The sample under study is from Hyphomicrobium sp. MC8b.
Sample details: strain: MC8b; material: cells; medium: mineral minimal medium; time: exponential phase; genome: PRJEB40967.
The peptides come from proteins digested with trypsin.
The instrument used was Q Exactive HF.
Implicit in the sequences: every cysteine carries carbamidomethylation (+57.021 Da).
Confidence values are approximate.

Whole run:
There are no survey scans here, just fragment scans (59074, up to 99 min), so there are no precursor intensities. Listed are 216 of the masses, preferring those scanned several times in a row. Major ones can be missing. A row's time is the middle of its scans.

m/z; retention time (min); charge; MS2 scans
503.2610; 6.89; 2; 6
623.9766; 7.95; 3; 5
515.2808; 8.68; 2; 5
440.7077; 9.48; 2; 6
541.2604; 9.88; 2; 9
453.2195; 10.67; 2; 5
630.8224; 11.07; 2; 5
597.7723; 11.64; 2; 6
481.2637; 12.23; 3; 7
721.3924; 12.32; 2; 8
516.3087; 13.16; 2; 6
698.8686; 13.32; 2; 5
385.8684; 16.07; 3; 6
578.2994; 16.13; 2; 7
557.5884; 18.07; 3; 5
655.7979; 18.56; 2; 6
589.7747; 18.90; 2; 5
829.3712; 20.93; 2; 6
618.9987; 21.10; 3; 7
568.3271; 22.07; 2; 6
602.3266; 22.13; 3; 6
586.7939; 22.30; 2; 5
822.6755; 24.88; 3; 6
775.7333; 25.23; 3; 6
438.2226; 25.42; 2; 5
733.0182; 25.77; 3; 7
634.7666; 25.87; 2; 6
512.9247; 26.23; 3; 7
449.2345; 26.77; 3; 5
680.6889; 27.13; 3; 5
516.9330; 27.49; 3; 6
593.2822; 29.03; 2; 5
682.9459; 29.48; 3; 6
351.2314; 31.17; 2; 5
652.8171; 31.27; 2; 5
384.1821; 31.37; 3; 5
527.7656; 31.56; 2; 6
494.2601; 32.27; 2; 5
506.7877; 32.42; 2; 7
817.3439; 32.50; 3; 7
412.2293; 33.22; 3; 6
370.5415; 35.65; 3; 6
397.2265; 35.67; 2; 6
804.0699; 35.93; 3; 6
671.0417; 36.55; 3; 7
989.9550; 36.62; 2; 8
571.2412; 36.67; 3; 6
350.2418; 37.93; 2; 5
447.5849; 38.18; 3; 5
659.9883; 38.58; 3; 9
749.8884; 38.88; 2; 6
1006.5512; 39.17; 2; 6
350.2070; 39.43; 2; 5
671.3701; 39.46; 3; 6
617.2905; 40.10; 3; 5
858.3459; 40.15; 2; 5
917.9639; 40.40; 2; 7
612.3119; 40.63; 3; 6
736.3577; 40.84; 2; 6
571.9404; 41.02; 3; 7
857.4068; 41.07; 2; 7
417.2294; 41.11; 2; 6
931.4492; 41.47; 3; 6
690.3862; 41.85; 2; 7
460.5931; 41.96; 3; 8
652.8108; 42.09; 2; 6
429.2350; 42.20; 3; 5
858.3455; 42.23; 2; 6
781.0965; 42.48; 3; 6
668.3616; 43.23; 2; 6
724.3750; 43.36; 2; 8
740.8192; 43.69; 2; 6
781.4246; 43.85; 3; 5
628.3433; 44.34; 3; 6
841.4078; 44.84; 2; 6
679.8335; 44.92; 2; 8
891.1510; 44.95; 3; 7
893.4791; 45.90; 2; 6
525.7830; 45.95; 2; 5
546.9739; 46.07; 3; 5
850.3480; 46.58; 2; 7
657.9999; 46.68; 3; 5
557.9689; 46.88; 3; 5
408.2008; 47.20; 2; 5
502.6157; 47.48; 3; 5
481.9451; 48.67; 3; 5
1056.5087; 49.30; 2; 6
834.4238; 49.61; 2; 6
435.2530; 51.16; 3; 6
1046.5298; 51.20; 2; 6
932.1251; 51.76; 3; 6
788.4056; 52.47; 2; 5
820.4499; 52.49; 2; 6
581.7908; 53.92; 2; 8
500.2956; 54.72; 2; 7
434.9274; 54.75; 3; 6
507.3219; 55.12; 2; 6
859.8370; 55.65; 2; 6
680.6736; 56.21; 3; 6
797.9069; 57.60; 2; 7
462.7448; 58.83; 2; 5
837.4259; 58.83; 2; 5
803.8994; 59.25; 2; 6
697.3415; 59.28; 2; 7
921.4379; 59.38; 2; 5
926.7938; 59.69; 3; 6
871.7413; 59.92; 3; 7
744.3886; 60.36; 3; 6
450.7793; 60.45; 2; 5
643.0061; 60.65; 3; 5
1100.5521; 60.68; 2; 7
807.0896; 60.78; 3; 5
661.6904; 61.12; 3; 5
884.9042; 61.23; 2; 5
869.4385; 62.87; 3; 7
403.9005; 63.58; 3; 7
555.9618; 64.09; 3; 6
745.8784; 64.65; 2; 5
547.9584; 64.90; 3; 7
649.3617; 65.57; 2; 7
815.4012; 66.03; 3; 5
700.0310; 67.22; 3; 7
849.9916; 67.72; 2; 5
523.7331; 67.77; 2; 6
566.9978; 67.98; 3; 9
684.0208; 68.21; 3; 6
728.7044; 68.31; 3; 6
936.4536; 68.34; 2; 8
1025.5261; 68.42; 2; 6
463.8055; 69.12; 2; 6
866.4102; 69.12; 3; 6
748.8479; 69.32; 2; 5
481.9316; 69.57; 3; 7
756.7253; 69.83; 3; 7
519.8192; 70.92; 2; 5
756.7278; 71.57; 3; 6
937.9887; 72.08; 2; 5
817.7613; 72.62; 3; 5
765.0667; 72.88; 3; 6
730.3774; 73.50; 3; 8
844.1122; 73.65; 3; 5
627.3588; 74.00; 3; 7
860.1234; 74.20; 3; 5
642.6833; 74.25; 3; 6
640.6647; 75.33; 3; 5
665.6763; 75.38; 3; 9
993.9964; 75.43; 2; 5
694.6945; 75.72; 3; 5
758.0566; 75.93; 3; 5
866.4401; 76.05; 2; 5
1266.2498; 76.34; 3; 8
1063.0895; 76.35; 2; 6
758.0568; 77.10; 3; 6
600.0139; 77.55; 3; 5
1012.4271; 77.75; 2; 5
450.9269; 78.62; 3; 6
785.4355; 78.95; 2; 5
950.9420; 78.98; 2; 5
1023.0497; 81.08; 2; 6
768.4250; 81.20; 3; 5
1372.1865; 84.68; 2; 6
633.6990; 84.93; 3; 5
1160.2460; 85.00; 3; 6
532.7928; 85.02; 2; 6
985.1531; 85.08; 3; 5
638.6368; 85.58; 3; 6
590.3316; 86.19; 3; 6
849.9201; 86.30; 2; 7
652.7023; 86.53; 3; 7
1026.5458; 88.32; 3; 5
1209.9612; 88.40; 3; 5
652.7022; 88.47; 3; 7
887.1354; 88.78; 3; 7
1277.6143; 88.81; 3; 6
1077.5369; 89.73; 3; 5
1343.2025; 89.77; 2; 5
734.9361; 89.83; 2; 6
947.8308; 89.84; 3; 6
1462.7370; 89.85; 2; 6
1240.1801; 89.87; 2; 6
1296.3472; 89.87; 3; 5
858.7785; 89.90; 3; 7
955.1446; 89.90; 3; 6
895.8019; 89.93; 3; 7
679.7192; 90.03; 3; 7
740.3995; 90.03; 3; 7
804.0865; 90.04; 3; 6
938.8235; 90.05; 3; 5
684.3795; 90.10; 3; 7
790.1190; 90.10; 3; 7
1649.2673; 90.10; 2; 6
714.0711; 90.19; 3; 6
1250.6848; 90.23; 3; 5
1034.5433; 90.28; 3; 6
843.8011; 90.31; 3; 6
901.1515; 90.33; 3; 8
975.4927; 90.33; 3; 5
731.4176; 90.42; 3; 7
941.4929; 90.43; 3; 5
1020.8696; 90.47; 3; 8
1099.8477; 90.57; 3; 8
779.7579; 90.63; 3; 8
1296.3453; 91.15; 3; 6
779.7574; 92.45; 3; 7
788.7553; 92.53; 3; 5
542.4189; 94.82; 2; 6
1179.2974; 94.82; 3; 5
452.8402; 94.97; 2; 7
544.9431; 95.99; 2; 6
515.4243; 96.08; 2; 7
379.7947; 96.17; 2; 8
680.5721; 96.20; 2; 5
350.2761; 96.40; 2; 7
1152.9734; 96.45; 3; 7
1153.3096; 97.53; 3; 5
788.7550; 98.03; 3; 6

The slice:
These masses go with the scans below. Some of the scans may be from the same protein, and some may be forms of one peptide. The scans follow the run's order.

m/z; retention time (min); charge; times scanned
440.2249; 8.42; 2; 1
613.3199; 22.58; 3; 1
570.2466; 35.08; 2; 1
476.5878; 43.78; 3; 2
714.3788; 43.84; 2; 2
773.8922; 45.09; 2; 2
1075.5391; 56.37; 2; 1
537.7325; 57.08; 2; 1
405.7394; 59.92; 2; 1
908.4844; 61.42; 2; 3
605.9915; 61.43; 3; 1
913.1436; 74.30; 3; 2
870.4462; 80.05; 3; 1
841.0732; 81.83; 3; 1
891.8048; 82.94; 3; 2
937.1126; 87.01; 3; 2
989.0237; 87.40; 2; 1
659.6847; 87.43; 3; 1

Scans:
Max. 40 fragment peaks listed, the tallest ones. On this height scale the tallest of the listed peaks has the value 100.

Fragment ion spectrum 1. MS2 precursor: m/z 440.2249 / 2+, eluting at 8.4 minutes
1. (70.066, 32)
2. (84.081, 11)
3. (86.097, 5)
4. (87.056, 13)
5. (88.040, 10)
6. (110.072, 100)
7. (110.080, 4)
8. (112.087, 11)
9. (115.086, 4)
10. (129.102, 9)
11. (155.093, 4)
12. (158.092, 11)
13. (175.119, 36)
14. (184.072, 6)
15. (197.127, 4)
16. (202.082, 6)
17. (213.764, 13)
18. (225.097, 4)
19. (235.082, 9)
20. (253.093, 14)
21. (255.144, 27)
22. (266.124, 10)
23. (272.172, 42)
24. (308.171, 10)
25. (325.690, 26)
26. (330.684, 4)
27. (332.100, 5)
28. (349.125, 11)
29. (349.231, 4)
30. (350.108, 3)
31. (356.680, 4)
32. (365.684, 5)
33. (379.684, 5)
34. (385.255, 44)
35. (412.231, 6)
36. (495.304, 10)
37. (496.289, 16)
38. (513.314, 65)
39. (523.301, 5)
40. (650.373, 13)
Putative peptide: NDHQLPR (0.95)
Matched peaks: imm P = 70.066; imm L/I = 86.097; a1 = 87.056; imm D = 88.040; imm H = 110.072; imm R-NH3 = 112.087; y1-NH3 = 158.092; y1 = 175.119; a2 = 202.082; DH-CO internal = 225.097; DH internal = 253.093; y2-NH3 = 255.144; HQ internal = 266.124; y2 = 272.172; y5 2+ = 325.690; b3-H2O = 349.125; b3-NH3 = 350.108; y3 = 385.255; y4-H2O = 495.304; y4-NH3 = 496.289; y4 = 513.314; y5 = 650.373

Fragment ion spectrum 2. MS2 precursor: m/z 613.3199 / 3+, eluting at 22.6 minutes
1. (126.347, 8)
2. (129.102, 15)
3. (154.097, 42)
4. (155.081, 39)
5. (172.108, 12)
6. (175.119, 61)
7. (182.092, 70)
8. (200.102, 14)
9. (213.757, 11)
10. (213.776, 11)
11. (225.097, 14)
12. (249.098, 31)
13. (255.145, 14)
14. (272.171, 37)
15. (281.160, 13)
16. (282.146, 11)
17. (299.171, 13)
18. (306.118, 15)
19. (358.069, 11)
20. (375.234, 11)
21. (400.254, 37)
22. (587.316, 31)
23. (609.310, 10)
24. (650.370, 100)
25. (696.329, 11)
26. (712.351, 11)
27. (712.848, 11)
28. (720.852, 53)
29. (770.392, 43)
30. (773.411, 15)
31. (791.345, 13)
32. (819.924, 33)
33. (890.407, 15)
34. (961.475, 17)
Compared with scan 1, this peptide measures about 958.50 Da heavier. Recurring here: scan 1's y1, y2 and y5.
Putative peptide: QAVVGNAYRNDHQLPR (0.90)
Matched peaks: a2 = 172.108; y1 = 175.119; b2-H2O = 182.092; b2 = 200.102; y2-NH3 = 255.145; y2 = 272.171; b3-H2O = 281.160; b3-NH3 = 282.146; b3 = 299.171; y5 = 650.370; y12 2+ = 720.852; y13 2+ = 770.392; y14 2+ = 819.924

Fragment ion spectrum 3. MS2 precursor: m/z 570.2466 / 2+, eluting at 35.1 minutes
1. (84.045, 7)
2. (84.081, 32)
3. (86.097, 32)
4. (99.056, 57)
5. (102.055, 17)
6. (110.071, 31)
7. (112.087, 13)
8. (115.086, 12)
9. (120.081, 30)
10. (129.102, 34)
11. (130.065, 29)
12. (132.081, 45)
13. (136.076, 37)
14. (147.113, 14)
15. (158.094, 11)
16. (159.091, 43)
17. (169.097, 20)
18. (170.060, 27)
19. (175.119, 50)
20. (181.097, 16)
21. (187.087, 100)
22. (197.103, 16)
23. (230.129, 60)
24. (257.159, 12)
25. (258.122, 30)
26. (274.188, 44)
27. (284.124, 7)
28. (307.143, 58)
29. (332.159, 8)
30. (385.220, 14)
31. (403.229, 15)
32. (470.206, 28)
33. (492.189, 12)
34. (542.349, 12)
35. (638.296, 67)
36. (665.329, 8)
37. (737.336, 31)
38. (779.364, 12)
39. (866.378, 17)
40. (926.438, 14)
Putative peptide: AWEDPAYCK (0.80)
Matched peaks: imm E-H2O = 84.045; imm K-NH3 = 84.081; imm E = 102.055; y1-H2O = 129.102; imm Y = 136.076; y1 = 147.113; imm W = 159.091; a2 = 230.129; b2 = 258.122; DPA internal = 284.124; y2 = 307.143; PAY internal = 332.159; y3 = 470.206; PAYC internal = 492.189; y5 = 638.296

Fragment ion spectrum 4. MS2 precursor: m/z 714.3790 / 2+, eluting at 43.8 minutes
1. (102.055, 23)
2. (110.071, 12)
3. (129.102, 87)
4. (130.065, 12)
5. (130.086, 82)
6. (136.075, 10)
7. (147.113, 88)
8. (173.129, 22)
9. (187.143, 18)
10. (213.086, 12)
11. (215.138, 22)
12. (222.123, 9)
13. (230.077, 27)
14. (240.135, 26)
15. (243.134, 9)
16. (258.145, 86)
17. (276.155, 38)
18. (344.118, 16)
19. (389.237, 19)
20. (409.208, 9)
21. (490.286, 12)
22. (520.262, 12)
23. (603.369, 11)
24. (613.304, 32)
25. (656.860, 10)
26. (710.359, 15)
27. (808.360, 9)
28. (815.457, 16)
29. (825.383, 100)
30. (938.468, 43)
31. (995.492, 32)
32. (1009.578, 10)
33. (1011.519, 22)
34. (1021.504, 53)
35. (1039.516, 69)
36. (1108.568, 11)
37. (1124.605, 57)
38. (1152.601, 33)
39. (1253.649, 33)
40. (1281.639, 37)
Putative peptide: DNNLRPDITLEK (0.99)
Matched peaks: imm E = 102.055; y1-H2O = 129.102; y1-NH3 = 130.086; y1 = 147.113; IT-CO internal = 187.143; PD internal = 213.086; IT internal = 215.138; b2 = 230.077; LE internal = 243.134; y2-H2O = 258.145; y2 = 276.155; b3 = 344.118; y3 = 389.237; y4 = 490.286; b9 2+ = 520.262; y5 = 603.369; b5 = 613.304; y11 2+ = 656.860; b6 = 710.359; b7-NH3 = 808.360; y7 = 815.457; b7 = 825.383; b8 = 938.468; a9 = 1011.519; b9-H2O = 1021.504; b9 = 1039.516; a10 = 1124.605; b10 = 1152.601; a11 = 1253.649; b11 = 1281.639

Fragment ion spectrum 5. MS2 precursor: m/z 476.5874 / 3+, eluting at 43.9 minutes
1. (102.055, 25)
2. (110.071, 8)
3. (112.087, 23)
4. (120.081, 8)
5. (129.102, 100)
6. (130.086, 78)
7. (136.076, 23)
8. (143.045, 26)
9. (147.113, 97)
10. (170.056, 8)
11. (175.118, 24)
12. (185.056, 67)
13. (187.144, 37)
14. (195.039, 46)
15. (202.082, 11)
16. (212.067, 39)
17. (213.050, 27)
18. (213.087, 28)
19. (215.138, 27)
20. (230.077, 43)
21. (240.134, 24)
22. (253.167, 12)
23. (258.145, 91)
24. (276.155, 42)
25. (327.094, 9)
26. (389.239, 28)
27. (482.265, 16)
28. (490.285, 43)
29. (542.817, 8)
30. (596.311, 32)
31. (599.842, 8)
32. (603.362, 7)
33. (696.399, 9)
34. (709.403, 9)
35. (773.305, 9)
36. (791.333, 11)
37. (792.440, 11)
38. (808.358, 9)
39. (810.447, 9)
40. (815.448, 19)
The same neutral mass as scan 4, in a different charge state and at about the same time. Shared peaks include scan 4's b2, y1, y2, y3, y4 and y7.
Putative peptide: DNNLRPDITLEK (0.99)
Matched peaks: imm E = 102.055; imm R-NH3 = 112.087; y1-H2O = 129.102; y1-NH3 = 130.086; y1 = 147.113; IT-CO internal = 187.144; a2 = 202.082; b2-H2O = 212.067; b2-NH3 = 213.050; PD internal = 213.087; IT internal = 215.138; b2 = 230.077; y2-H2O = 258.145; y2 = 276.155; b3-NH3 = 327.094; y3 = 389.239; y4 = 490.285; y9 2+ = 542.817; y10 2+ = 599.842; b7-NH3 = 808.358; y7 = 815.448

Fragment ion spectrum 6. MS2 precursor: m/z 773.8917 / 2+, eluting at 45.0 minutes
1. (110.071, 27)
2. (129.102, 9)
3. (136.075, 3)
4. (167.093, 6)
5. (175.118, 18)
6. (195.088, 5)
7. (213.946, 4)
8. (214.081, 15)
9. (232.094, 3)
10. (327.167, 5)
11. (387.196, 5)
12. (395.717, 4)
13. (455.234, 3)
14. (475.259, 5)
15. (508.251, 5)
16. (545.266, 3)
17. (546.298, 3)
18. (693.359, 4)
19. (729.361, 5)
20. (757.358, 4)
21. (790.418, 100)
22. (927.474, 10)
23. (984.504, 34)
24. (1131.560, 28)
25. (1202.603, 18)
Putative peptide: GSSLAFGHPFAATGAR (0.99)
Matched peaks: imm H = 110.071; GH-CO internal = 167.093; y1 = 175.118; GH internal = 195.088; b3-H2O = 214.081; b3 = 232.094; b4-H2O = 327.167; y4-NH3 = 387.196; y8 2+ = 395.717; y9-H2O 2+ = 455.234; y5 = 475.259; b6-H2O = 545.266; y6 = 546.298; y7 = 693.359; a8 = 729.361; b8 = 757.358; y8 = 790.418; y9 = 927.474; y10 = 984.504; y11 = 1131.560; y12 = 1202.603

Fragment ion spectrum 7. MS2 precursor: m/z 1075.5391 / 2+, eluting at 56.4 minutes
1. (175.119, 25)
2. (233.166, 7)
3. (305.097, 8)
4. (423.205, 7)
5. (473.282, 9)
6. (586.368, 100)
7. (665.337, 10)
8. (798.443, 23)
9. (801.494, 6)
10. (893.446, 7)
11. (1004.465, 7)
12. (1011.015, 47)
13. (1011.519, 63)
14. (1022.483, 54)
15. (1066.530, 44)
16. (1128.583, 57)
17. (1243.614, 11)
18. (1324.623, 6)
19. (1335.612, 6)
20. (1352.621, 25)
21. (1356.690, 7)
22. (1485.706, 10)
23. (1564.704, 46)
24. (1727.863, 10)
Putative peptide: Q[Deamidated]HRIEEIDCAVPDIAGVAR (0.98)
Matched peaks: y1 = 175.119; b3 = 423.205; y5 = 473.282; y6 = 586.368; b5 = 665.337; y8 = 798.443; b8-H2O = 1004.465; y18 2+ = 1011.015; y18 2+ M+1 = 1011.519; b8 = 1022.483; p-H2O 2+ = 1066.530; y11 = 1128.583; y12 = 1243.614; a11 = 1324.623; b11-NH3 = 1335.612; b11 = 1352.621; y13 = 1356.690; b13 = 1564.704; y16 = 1727.863

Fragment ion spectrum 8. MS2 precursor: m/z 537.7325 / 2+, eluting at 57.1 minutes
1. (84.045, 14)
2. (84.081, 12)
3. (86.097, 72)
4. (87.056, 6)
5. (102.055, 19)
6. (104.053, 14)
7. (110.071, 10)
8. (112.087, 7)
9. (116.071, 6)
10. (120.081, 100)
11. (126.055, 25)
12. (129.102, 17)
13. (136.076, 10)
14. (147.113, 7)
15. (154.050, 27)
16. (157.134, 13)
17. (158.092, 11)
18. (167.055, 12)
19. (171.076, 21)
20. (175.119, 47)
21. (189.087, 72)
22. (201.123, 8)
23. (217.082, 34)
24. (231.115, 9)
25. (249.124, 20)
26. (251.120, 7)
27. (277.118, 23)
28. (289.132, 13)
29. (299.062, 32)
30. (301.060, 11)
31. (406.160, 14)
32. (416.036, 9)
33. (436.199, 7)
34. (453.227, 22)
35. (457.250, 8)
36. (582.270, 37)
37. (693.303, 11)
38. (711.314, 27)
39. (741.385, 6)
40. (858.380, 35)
Putative peptide: SEFEEFMR (0.99)
Matched peaks: imm E-H2O = 84.045; imm E = 102.055; imm M = 104.053; imm R-NH3 = 112.087; imm F = 120.081; y1-NH3 = 158.092; y1 = 175.119; a2 = 189.087; b2 = 217.082; EF-CO internal = 249.124; EF internal = 277.118; y2-NH3 = 289.132; EFE internal = 406.160; y3-NH3 = 436.199; y3 = 453.227; y4 = 582.270; y5-H2O = 693.303; y5 = 711.314; y6 = 858.380

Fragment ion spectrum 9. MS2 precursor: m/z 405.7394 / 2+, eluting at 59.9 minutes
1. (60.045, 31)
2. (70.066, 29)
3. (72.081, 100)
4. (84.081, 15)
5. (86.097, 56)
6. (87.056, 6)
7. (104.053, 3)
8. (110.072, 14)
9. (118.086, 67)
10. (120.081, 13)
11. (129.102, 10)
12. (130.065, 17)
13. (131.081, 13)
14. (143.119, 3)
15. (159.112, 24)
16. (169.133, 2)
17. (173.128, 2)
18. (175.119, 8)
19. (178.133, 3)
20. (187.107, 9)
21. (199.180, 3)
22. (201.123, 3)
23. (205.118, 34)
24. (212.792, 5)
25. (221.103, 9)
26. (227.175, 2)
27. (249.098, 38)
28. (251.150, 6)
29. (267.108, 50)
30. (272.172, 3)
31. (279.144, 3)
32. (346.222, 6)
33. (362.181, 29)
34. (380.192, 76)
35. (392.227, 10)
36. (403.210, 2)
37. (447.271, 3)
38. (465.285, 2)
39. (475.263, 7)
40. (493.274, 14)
Putative peptide: EHLLLSV (0.98)
Matched peaks: imm S = 60.045; imm V = 72.081; imm L/I = 86.097; imm H = 110.072; y1 = 118.086; LS-CO internal = 173.128; y2-H2O = 187.107; LL-CO internal = 199.180; LS internal = 201.123; y2 = 205.118; LL internal = 227.175; b2-H2O = 249.098; HL internal = 251.150; b2 = 267.108; b3-H2O = 362.181; b3 = 380.192; b4-H2O = 475.263; b4 = 493.274

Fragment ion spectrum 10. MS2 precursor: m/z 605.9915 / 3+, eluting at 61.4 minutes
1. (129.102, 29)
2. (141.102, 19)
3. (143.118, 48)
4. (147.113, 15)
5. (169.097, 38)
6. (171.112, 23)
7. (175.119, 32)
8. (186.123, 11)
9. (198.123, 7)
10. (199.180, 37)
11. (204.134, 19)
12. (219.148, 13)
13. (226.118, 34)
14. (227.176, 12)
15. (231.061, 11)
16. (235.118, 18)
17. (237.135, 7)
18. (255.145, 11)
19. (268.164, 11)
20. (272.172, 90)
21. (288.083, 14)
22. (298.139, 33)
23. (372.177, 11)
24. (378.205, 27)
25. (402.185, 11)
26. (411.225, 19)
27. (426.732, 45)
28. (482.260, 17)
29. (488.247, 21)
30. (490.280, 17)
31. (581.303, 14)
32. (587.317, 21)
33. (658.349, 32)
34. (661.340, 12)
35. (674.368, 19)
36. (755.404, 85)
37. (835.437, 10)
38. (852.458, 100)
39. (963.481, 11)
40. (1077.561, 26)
Putative peptide: GLSPAELAPQPPSVAEPR (0.90)
Matched peaks: PA-CO internal = 141.102; a2 = 143.118; PA internal = 169.097; b2 = 171.112; y1 = 175.119; PQ-CO internal = 198.123; PQ internal = 226.118; y2-NH3 = 255.145; y2 = 272.172; PAE internal = 298.139; y7 2+ = 378.205; PAEL internal = 411.225; y8 2+ = 426.732; PAELA internal = 482.260; y6 = 658.349; y7 = 755.404; y8-NH3 = 835.437; y8 = 852.458; y9-NH3 = 963.481; y10 = 1077.561

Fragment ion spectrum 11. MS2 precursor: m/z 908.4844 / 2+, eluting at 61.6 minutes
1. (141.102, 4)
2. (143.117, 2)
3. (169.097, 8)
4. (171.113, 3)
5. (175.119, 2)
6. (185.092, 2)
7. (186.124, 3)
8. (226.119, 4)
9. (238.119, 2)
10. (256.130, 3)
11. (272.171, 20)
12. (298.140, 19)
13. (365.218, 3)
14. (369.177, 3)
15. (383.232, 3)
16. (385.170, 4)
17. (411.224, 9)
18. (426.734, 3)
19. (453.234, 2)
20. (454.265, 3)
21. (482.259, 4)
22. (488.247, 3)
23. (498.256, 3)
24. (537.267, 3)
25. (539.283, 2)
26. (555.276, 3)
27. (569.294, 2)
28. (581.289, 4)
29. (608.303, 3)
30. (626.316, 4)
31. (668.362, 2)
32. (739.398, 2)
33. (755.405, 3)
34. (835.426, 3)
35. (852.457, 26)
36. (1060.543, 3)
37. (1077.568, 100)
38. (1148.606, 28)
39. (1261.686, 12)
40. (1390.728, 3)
The same neutral mass as scan 10, in a different charge state and at about the same time. The peaks in common include scan 10's b2, y1, y2, y7, y8 and y10.
Putative peptide: GLSPAELAPQPPSVAEPR (0.99)
Matched peaks: PA-CO internal = 141.102; a2 = 143.117; PA internal = 169.097; b2 = 171.113; y1 = 175.119; SP internal = 185.092; PQ internal = 226.119; SPA-H2O internal = 238.119; SPA internal = 256.130; y2 = 272.171; PAE internal = 298.140; SPAE internal = 385.170; PAEL internal = 411.224; PAELA internal = 482.259; b6-H2O = 537.267; y10 2+ = 539.283; b6 = 555.276; PPSVAE internal = 581.289; b7 = 668.362; b8 = 739.398; y7 = 755.405; y8-NH3 = 835.426; y8 = 852.457; y10-NH3 = 1060.543; y10 = 1077.568; y11 = 1148.606; y12 = 1261.686; y13 = 1390.728

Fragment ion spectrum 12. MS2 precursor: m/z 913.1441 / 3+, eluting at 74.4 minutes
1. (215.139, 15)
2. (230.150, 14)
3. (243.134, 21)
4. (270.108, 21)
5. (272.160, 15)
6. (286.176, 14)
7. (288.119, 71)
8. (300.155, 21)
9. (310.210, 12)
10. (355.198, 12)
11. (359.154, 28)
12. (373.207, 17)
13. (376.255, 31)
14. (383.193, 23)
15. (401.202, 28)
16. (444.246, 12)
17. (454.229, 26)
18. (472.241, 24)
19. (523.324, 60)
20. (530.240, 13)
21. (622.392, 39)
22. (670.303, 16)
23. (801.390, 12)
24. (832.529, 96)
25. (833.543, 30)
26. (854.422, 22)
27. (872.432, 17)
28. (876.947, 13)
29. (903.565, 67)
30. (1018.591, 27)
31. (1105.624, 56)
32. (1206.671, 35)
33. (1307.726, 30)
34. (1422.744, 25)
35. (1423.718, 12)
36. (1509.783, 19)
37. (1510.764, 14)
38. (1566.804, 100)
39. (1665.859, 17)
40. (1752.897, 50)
Putative peptide: IATGEIESAISVGSDTTSDAPIVFSK[Methyl]K (0.80); alternatively IATGEIESAISVGSDTTSDAPIVFSKK[Methyl] (0.05)
These differ only in where the modification sits.
Matched peaks, taking the likeliest candidate: EI-CO internal = 215.139; SK[Methyl] internal = 230.150; EI internal = 243.134; TGE-H2O internal = 270.108; SAI internal = 272.160; b3 = 286.176; TGE internal = 288.119; GEI internal = 300.155; PIV internal = 310.210; ATGE internal = 359.154; y3 = 376.255; TGEI internal = 401.202; a5 = 444.246; b5-H2O = 454.229; b5 = 472.241; y4 = 523.324; y5 = 622.392; b8 = 801.390; y7 = 832.529; b9-H2O = 854.422; b9 = 872.432; y17 2+ = 876.947; y8 = 903.565; y9 = 1018.591; y10 = 1105.624; y11 = 1206.671; y12 = 1307.726; y13 = 1422.744; y14 = 1509.783; y15 = 1566.804; y16 = 1665.859; y17 = 1752.897

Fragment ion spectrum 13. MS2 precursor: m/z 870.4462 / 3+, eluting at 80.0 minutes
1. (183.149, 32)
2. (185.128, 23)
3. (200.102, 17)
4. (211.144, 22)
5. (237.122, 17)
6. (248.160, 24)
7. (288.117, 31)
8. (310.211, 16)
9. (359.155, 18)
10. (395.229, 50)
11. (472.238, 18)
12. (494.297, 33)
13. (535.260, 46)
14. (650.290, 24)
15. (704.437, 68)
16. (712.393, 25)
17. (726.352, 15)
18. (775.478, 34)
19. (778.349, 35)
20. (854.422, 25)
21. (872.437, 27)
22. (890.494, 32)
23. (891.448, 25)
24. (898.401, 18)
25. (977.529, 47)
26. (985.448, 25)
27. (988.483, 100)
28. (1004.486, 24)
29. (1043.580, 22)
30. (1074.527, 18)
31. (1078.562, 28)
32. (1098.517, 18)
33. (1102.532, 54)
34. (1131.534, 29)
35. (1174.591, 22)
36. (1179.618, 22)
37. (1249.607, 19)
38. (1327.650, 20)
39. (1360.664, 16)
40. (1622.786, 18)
Putative peptide: unknown

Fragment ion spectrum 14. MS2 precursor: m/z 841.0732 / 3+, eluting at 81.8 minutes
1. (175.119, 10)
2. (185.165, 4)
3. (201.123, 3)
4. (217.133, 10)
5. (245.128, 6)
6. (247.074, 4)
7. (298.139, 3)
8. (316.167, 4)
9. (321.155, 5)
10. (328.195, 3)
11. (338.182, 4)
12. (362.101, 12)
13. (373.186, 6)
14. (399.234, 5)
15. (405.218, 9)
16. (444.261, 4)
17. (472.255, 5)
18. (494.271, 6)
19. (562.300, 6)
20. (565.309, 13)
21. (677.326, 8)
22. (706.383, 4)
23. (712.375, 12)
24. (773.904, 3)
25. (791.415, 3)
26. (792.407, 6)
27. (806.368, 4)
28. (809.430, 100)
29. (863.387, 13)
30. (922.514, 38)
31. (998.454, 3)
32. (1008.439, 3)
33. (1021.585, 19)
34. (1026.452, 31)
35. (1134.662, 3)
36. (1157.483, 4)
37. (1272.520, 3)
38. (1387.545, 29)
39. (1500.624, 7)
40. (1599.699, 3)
Putative peptide: KGAAAYDEGYMDDLIVPCAGVFR via the M+3 peak (0.90)
Matched peaks: y1 = 175.119; b4 = 328.195; MDD internal = 362.101; b5 = 399.234; b6 = 562.300; b7 = 677.326; b8 = 806.368; b9 = 863.387; a10 = 998.454; b10-H2O = 1008.439; b10 = 1026.452; b11 = 1157.483; b12 = 1272.520; b13 = 1387.545; b14 = 1500.624

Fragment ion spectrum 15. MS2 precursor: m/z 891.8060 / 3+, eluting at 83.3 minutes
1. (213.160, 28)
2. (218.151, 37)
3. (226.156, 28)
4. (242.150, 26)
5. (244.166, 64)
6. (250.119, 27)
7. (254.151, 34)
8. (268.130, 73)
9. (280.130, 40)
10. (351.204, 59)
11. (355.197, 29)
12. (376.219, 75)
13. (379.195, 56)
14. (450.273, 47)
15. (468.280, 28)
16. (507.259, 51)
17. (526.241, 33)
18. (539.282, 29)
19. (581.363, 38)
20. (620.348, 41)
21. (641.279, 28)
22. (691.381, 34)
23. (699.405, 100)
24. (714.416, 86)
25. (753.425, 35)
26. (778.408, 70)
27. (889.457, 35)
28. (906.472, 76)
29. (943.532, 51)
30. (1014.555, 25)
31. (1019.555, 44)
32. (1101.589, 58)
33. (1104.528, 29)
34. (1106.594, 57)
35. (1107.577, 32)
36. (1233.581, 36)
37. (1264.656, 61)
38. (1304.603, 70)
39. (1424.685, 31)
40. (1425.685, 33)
Putative peptide: LAPSTPGVTLIQACGTSLQSALMSAAK (0.90)
Matched peaks: y2 = 218.151; PGV internal = 254.151; b4-H2O = 351.204; TPGV internal = 355.197; y4 = 376.219; PGVTL internal = 468.280; y5 = 507.259; PSTPGV internal = 539.282; PGVTLI internal = 581.363; y6 = 620.348; y7 = 691.381; y8 = 778.408; y9 = 906.472; y10 = 1019.555; y11 = 1106.594; y13 = 1264.656; y14 = 1424.685; y14 M+1 = 1425.685

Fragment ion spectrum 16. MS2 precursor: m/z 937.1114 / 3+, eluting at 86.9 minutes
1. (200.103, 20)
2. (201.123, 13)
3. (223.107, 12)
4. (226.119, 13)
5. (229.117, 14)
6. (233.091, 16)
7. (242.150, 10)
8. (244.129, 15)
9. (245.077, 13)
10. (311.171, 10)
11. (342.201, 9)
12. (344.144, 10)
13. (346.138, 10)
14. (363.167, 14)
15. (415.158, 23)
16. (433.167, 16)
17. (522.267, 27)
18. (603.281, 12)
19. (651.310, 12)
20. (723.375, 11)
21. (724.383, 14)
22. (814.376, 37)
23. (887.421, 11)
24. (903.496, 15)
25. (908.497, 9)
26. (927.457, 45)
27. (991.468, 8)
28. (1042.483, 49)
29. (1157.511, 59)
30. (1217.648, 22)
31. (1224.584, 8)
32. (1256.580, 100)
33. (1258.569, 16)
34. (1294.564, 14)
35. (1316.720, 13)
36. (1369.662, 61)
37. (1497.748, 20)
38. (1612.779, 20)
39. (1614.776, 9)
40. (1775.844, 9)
Putative peptide: QAYSLGAVDEYDKIVDDIYEFAER (0.99)
Matched peaks: b2 = 200.103; SL internal = 201.123; DI internal = 229.117; LGA internal = 242.150; DK internal = 244.129; DE internal = 245.077; VDE internal = 344.144; b3-NH3 = 346.138; b3 = 363.167; b4-NH3 = 433.167; y4 = 522.267; b6-NH3 = 603.281; y5 = 651.310; y6 = 814.376; b9-H2O = 887.421; y7 = 927.457; y8 = 1042.483; y9 = 1157.511; y10 = 1256.580; b12-H2O = 1294.564; y11 = 1369.662; y12 = 1497.748; y13 = 1612.779; y14 = 1775.844

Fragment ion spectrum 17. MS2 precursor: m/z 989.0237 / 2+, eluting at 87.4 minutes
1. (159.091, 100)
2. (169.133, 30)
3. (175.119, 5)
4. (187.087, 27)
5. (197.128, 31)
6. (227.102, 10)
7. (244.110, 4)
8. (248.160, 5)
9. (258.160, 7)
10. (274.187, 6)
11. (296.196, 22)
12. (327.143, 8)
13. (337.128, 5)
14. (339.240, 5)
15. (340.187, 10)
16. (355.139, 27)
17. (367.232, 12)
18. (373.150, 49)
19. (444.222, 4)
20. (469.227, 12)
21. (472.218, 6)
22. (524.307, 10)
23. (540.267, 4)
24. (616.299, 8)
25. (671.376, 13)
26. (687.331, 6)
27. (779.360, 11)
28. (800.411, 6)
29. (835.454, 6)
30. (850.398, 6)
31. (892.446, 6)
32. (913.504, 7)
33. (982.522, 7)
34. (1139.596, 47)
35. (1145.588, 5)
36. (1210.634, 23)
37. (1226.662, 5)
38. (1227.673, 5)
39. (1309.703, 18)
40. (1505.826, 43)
Putative peptide: EGWVPVVAPELEFYLTK (0.99)
Matched peaks: imm W = 159.091; VP-CO internal = 169.133; VP internal = 197.128; PE internal = 227.102; y2 = 248.160; VPV internal = 296.196; PEL internal = 340.187; b3-H2O = 355.139; PVVA internal = 367.232; b3 = 373.150; a4 = 444.222; PELE internal = 469.227; b4 = 472.218; y4 = 524.307; PELEF internal = 616.299; y5 = 671.376; PELEFY internal = 779.360; y6 = 800.411; y7 = 913.504; y9 = 1139.596; y10 = 1210.634; y11 = 1309.703; y13 = 1505.826

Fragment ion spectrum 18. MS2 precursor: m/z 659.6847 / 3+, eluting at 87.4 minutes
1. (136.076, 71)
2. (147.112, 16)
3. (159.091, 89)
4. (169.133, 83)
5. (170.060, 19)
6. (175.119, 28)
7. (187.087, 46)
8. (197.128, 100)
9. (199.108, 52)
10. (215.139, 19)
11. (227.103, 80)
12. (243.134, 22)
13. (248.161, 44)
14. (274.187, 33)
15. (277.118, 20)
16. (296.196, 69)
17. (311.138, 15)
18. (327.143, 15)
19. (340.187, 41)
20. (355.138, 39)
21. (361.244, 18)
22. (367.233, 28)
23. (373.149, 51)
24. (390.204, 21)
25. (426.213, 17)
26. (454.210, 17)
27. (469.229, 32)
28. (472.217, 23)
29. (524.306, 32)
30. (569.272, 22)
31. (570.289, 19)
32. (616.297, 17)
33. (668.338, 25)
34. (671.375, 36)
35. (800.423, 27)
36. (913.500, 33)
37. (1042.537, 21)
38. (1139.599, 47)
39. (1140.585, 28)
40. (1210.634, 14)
Same neutral mass as scan 17, in a different charge state and at about the same time. Shared peaks include that scan's b4, y2, y4, y5, y6, y7, y9 and y10.
Putative peptide: EGWVPVVAPELEFYLTK (0.99)
Matched peaks: imm Y = 136.076; y1 = 147.112; imm W = 159.091; VP-CO internal = 169.133; VP internal = 197.128; PE-CO internal = 199.108; LT internal = 215.139; PE internal = 227.103; EL internal = 243.134; y2 = 248.161; EF internal = 277.118; VPV internal = 296.196; FY internal = 311.138; PEL internal = 340.187; b3-H2O = 355.138; y3 = 361.244; PVVA internal = 367.233; b3 = 373.149; LEF internal = 390.204; b4-H2O = 454.210; PELE internal = 469.229; b4 = 472.217; y4 = 524.306; b5 = 569.272; PELEF internal = 616.297; b6 = 668.338; y5 = 671.375; y6 = 800.423; y7 = 913.500; y8 = 1042.537; y9 = 1139.599; y10 = 1210.634

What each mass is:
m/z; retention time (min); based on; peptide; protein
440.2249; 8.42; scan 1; NDHQLPR; L-glutamine synthetase (A0A1I7NWF5)
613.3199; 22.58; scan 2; QAVVGNAYRNDHQLPR; L-glutamine synthetase (A0A1I7NWF5)
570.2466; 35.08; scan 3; AWEDPAYCK (uncertain); Acetyl-CoA C-acetyltransferase (A0A1I7NWQ4), if the peptide is right
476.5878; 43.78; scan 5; DNNLRPDITLEK; Acetyl-CoA C-acetyltransferase (A0A1I7NWQ4)
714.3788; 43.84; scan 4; DNNLRPDITLEK; Acetyl-CoA C-acetyltransferase (A0A1I7NWQ4)
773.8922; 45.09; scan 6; GSSLAFGHPFAATGAR; Acetyl-CoA C-acetyltransferase (A0A1I7NWQ4)
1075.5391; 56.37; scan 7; Q[Deamidated]HRIEEIDCAVPDIAGVAR; L-glutamine synthetase (A0A1I7NWF5)
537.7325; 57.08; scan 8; SEFEEFMR; L-glutamine synthetase (A0A1I7NWF5)
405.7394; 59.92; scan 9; EHLLLSV; L-glutamine synthetase (A0A1I7NWF5)
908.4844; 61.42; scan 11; GLSPAELAPQPPSVAEPR; Acetyl-CoA C-acetyltransferase (A0A1I7NWQ4)
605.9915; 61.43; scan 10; GLSPAELAPQPPSVAEPR; Acetyl-CoA C-acetyltransferase (A0A1I7NWQ4)
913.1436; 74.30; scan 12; IATGEIESAISVGSDTTSDAPIVFSK[Methyl]K (site uncertain); Acetyl-CoA C-acetyltransferase (A0A1I7NWQ4)
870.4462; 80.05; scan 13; unknown; -
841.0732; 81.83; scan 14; KGAAAYDEGYMDDLIVPCAGVFR via the M+3 peak; Acetyl-CoA C-acetyltransferase (A0A1I7NWQ4)
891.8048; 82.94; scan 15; LAPSTPGVTLIQACGTSLQSALMSAAK; Acetyl-CoA C-acetyltransferase (A0A1I7NWQ4)
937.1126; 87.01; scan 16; QAYSLGAVDEYDKIVDDIYEFAER; L-glutamine synthetase (A0A1I7NWF5)
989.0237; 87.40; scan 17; EGWVPVVAPELEFYLTK; L-glutamine synthetase (A0A1I7NWF5)
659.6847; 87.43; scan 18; EGWVPVVAPELEFYLTK; L-glutamine synthetase (A0A1I7NWF5)

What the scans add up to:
- Scans 1, 2, 7, 8, 9, 16, 17 and 18: 7 peptides of L-glutamine synthetase (SAMN04488557_3934, A0A1I7NWF5, Hyphomicrobium facile). These scans cover residues 42-60, 158-174, 198-221, 409-424, 457-464 and 472-478 of its 478 residues.
- Scans 4, 5, 6, 10, 11, 12, 14 and 15: 6 peptides of Acetyl-CoA C-acetyltransferase (SAMN04488557_4120, A0A1I7NWQ4, Hyphomicrobium facile). These scans cover residues 79-132, 155-172, 205-239 and 375-390 of its 434 residues. Scan 3 may belong here too.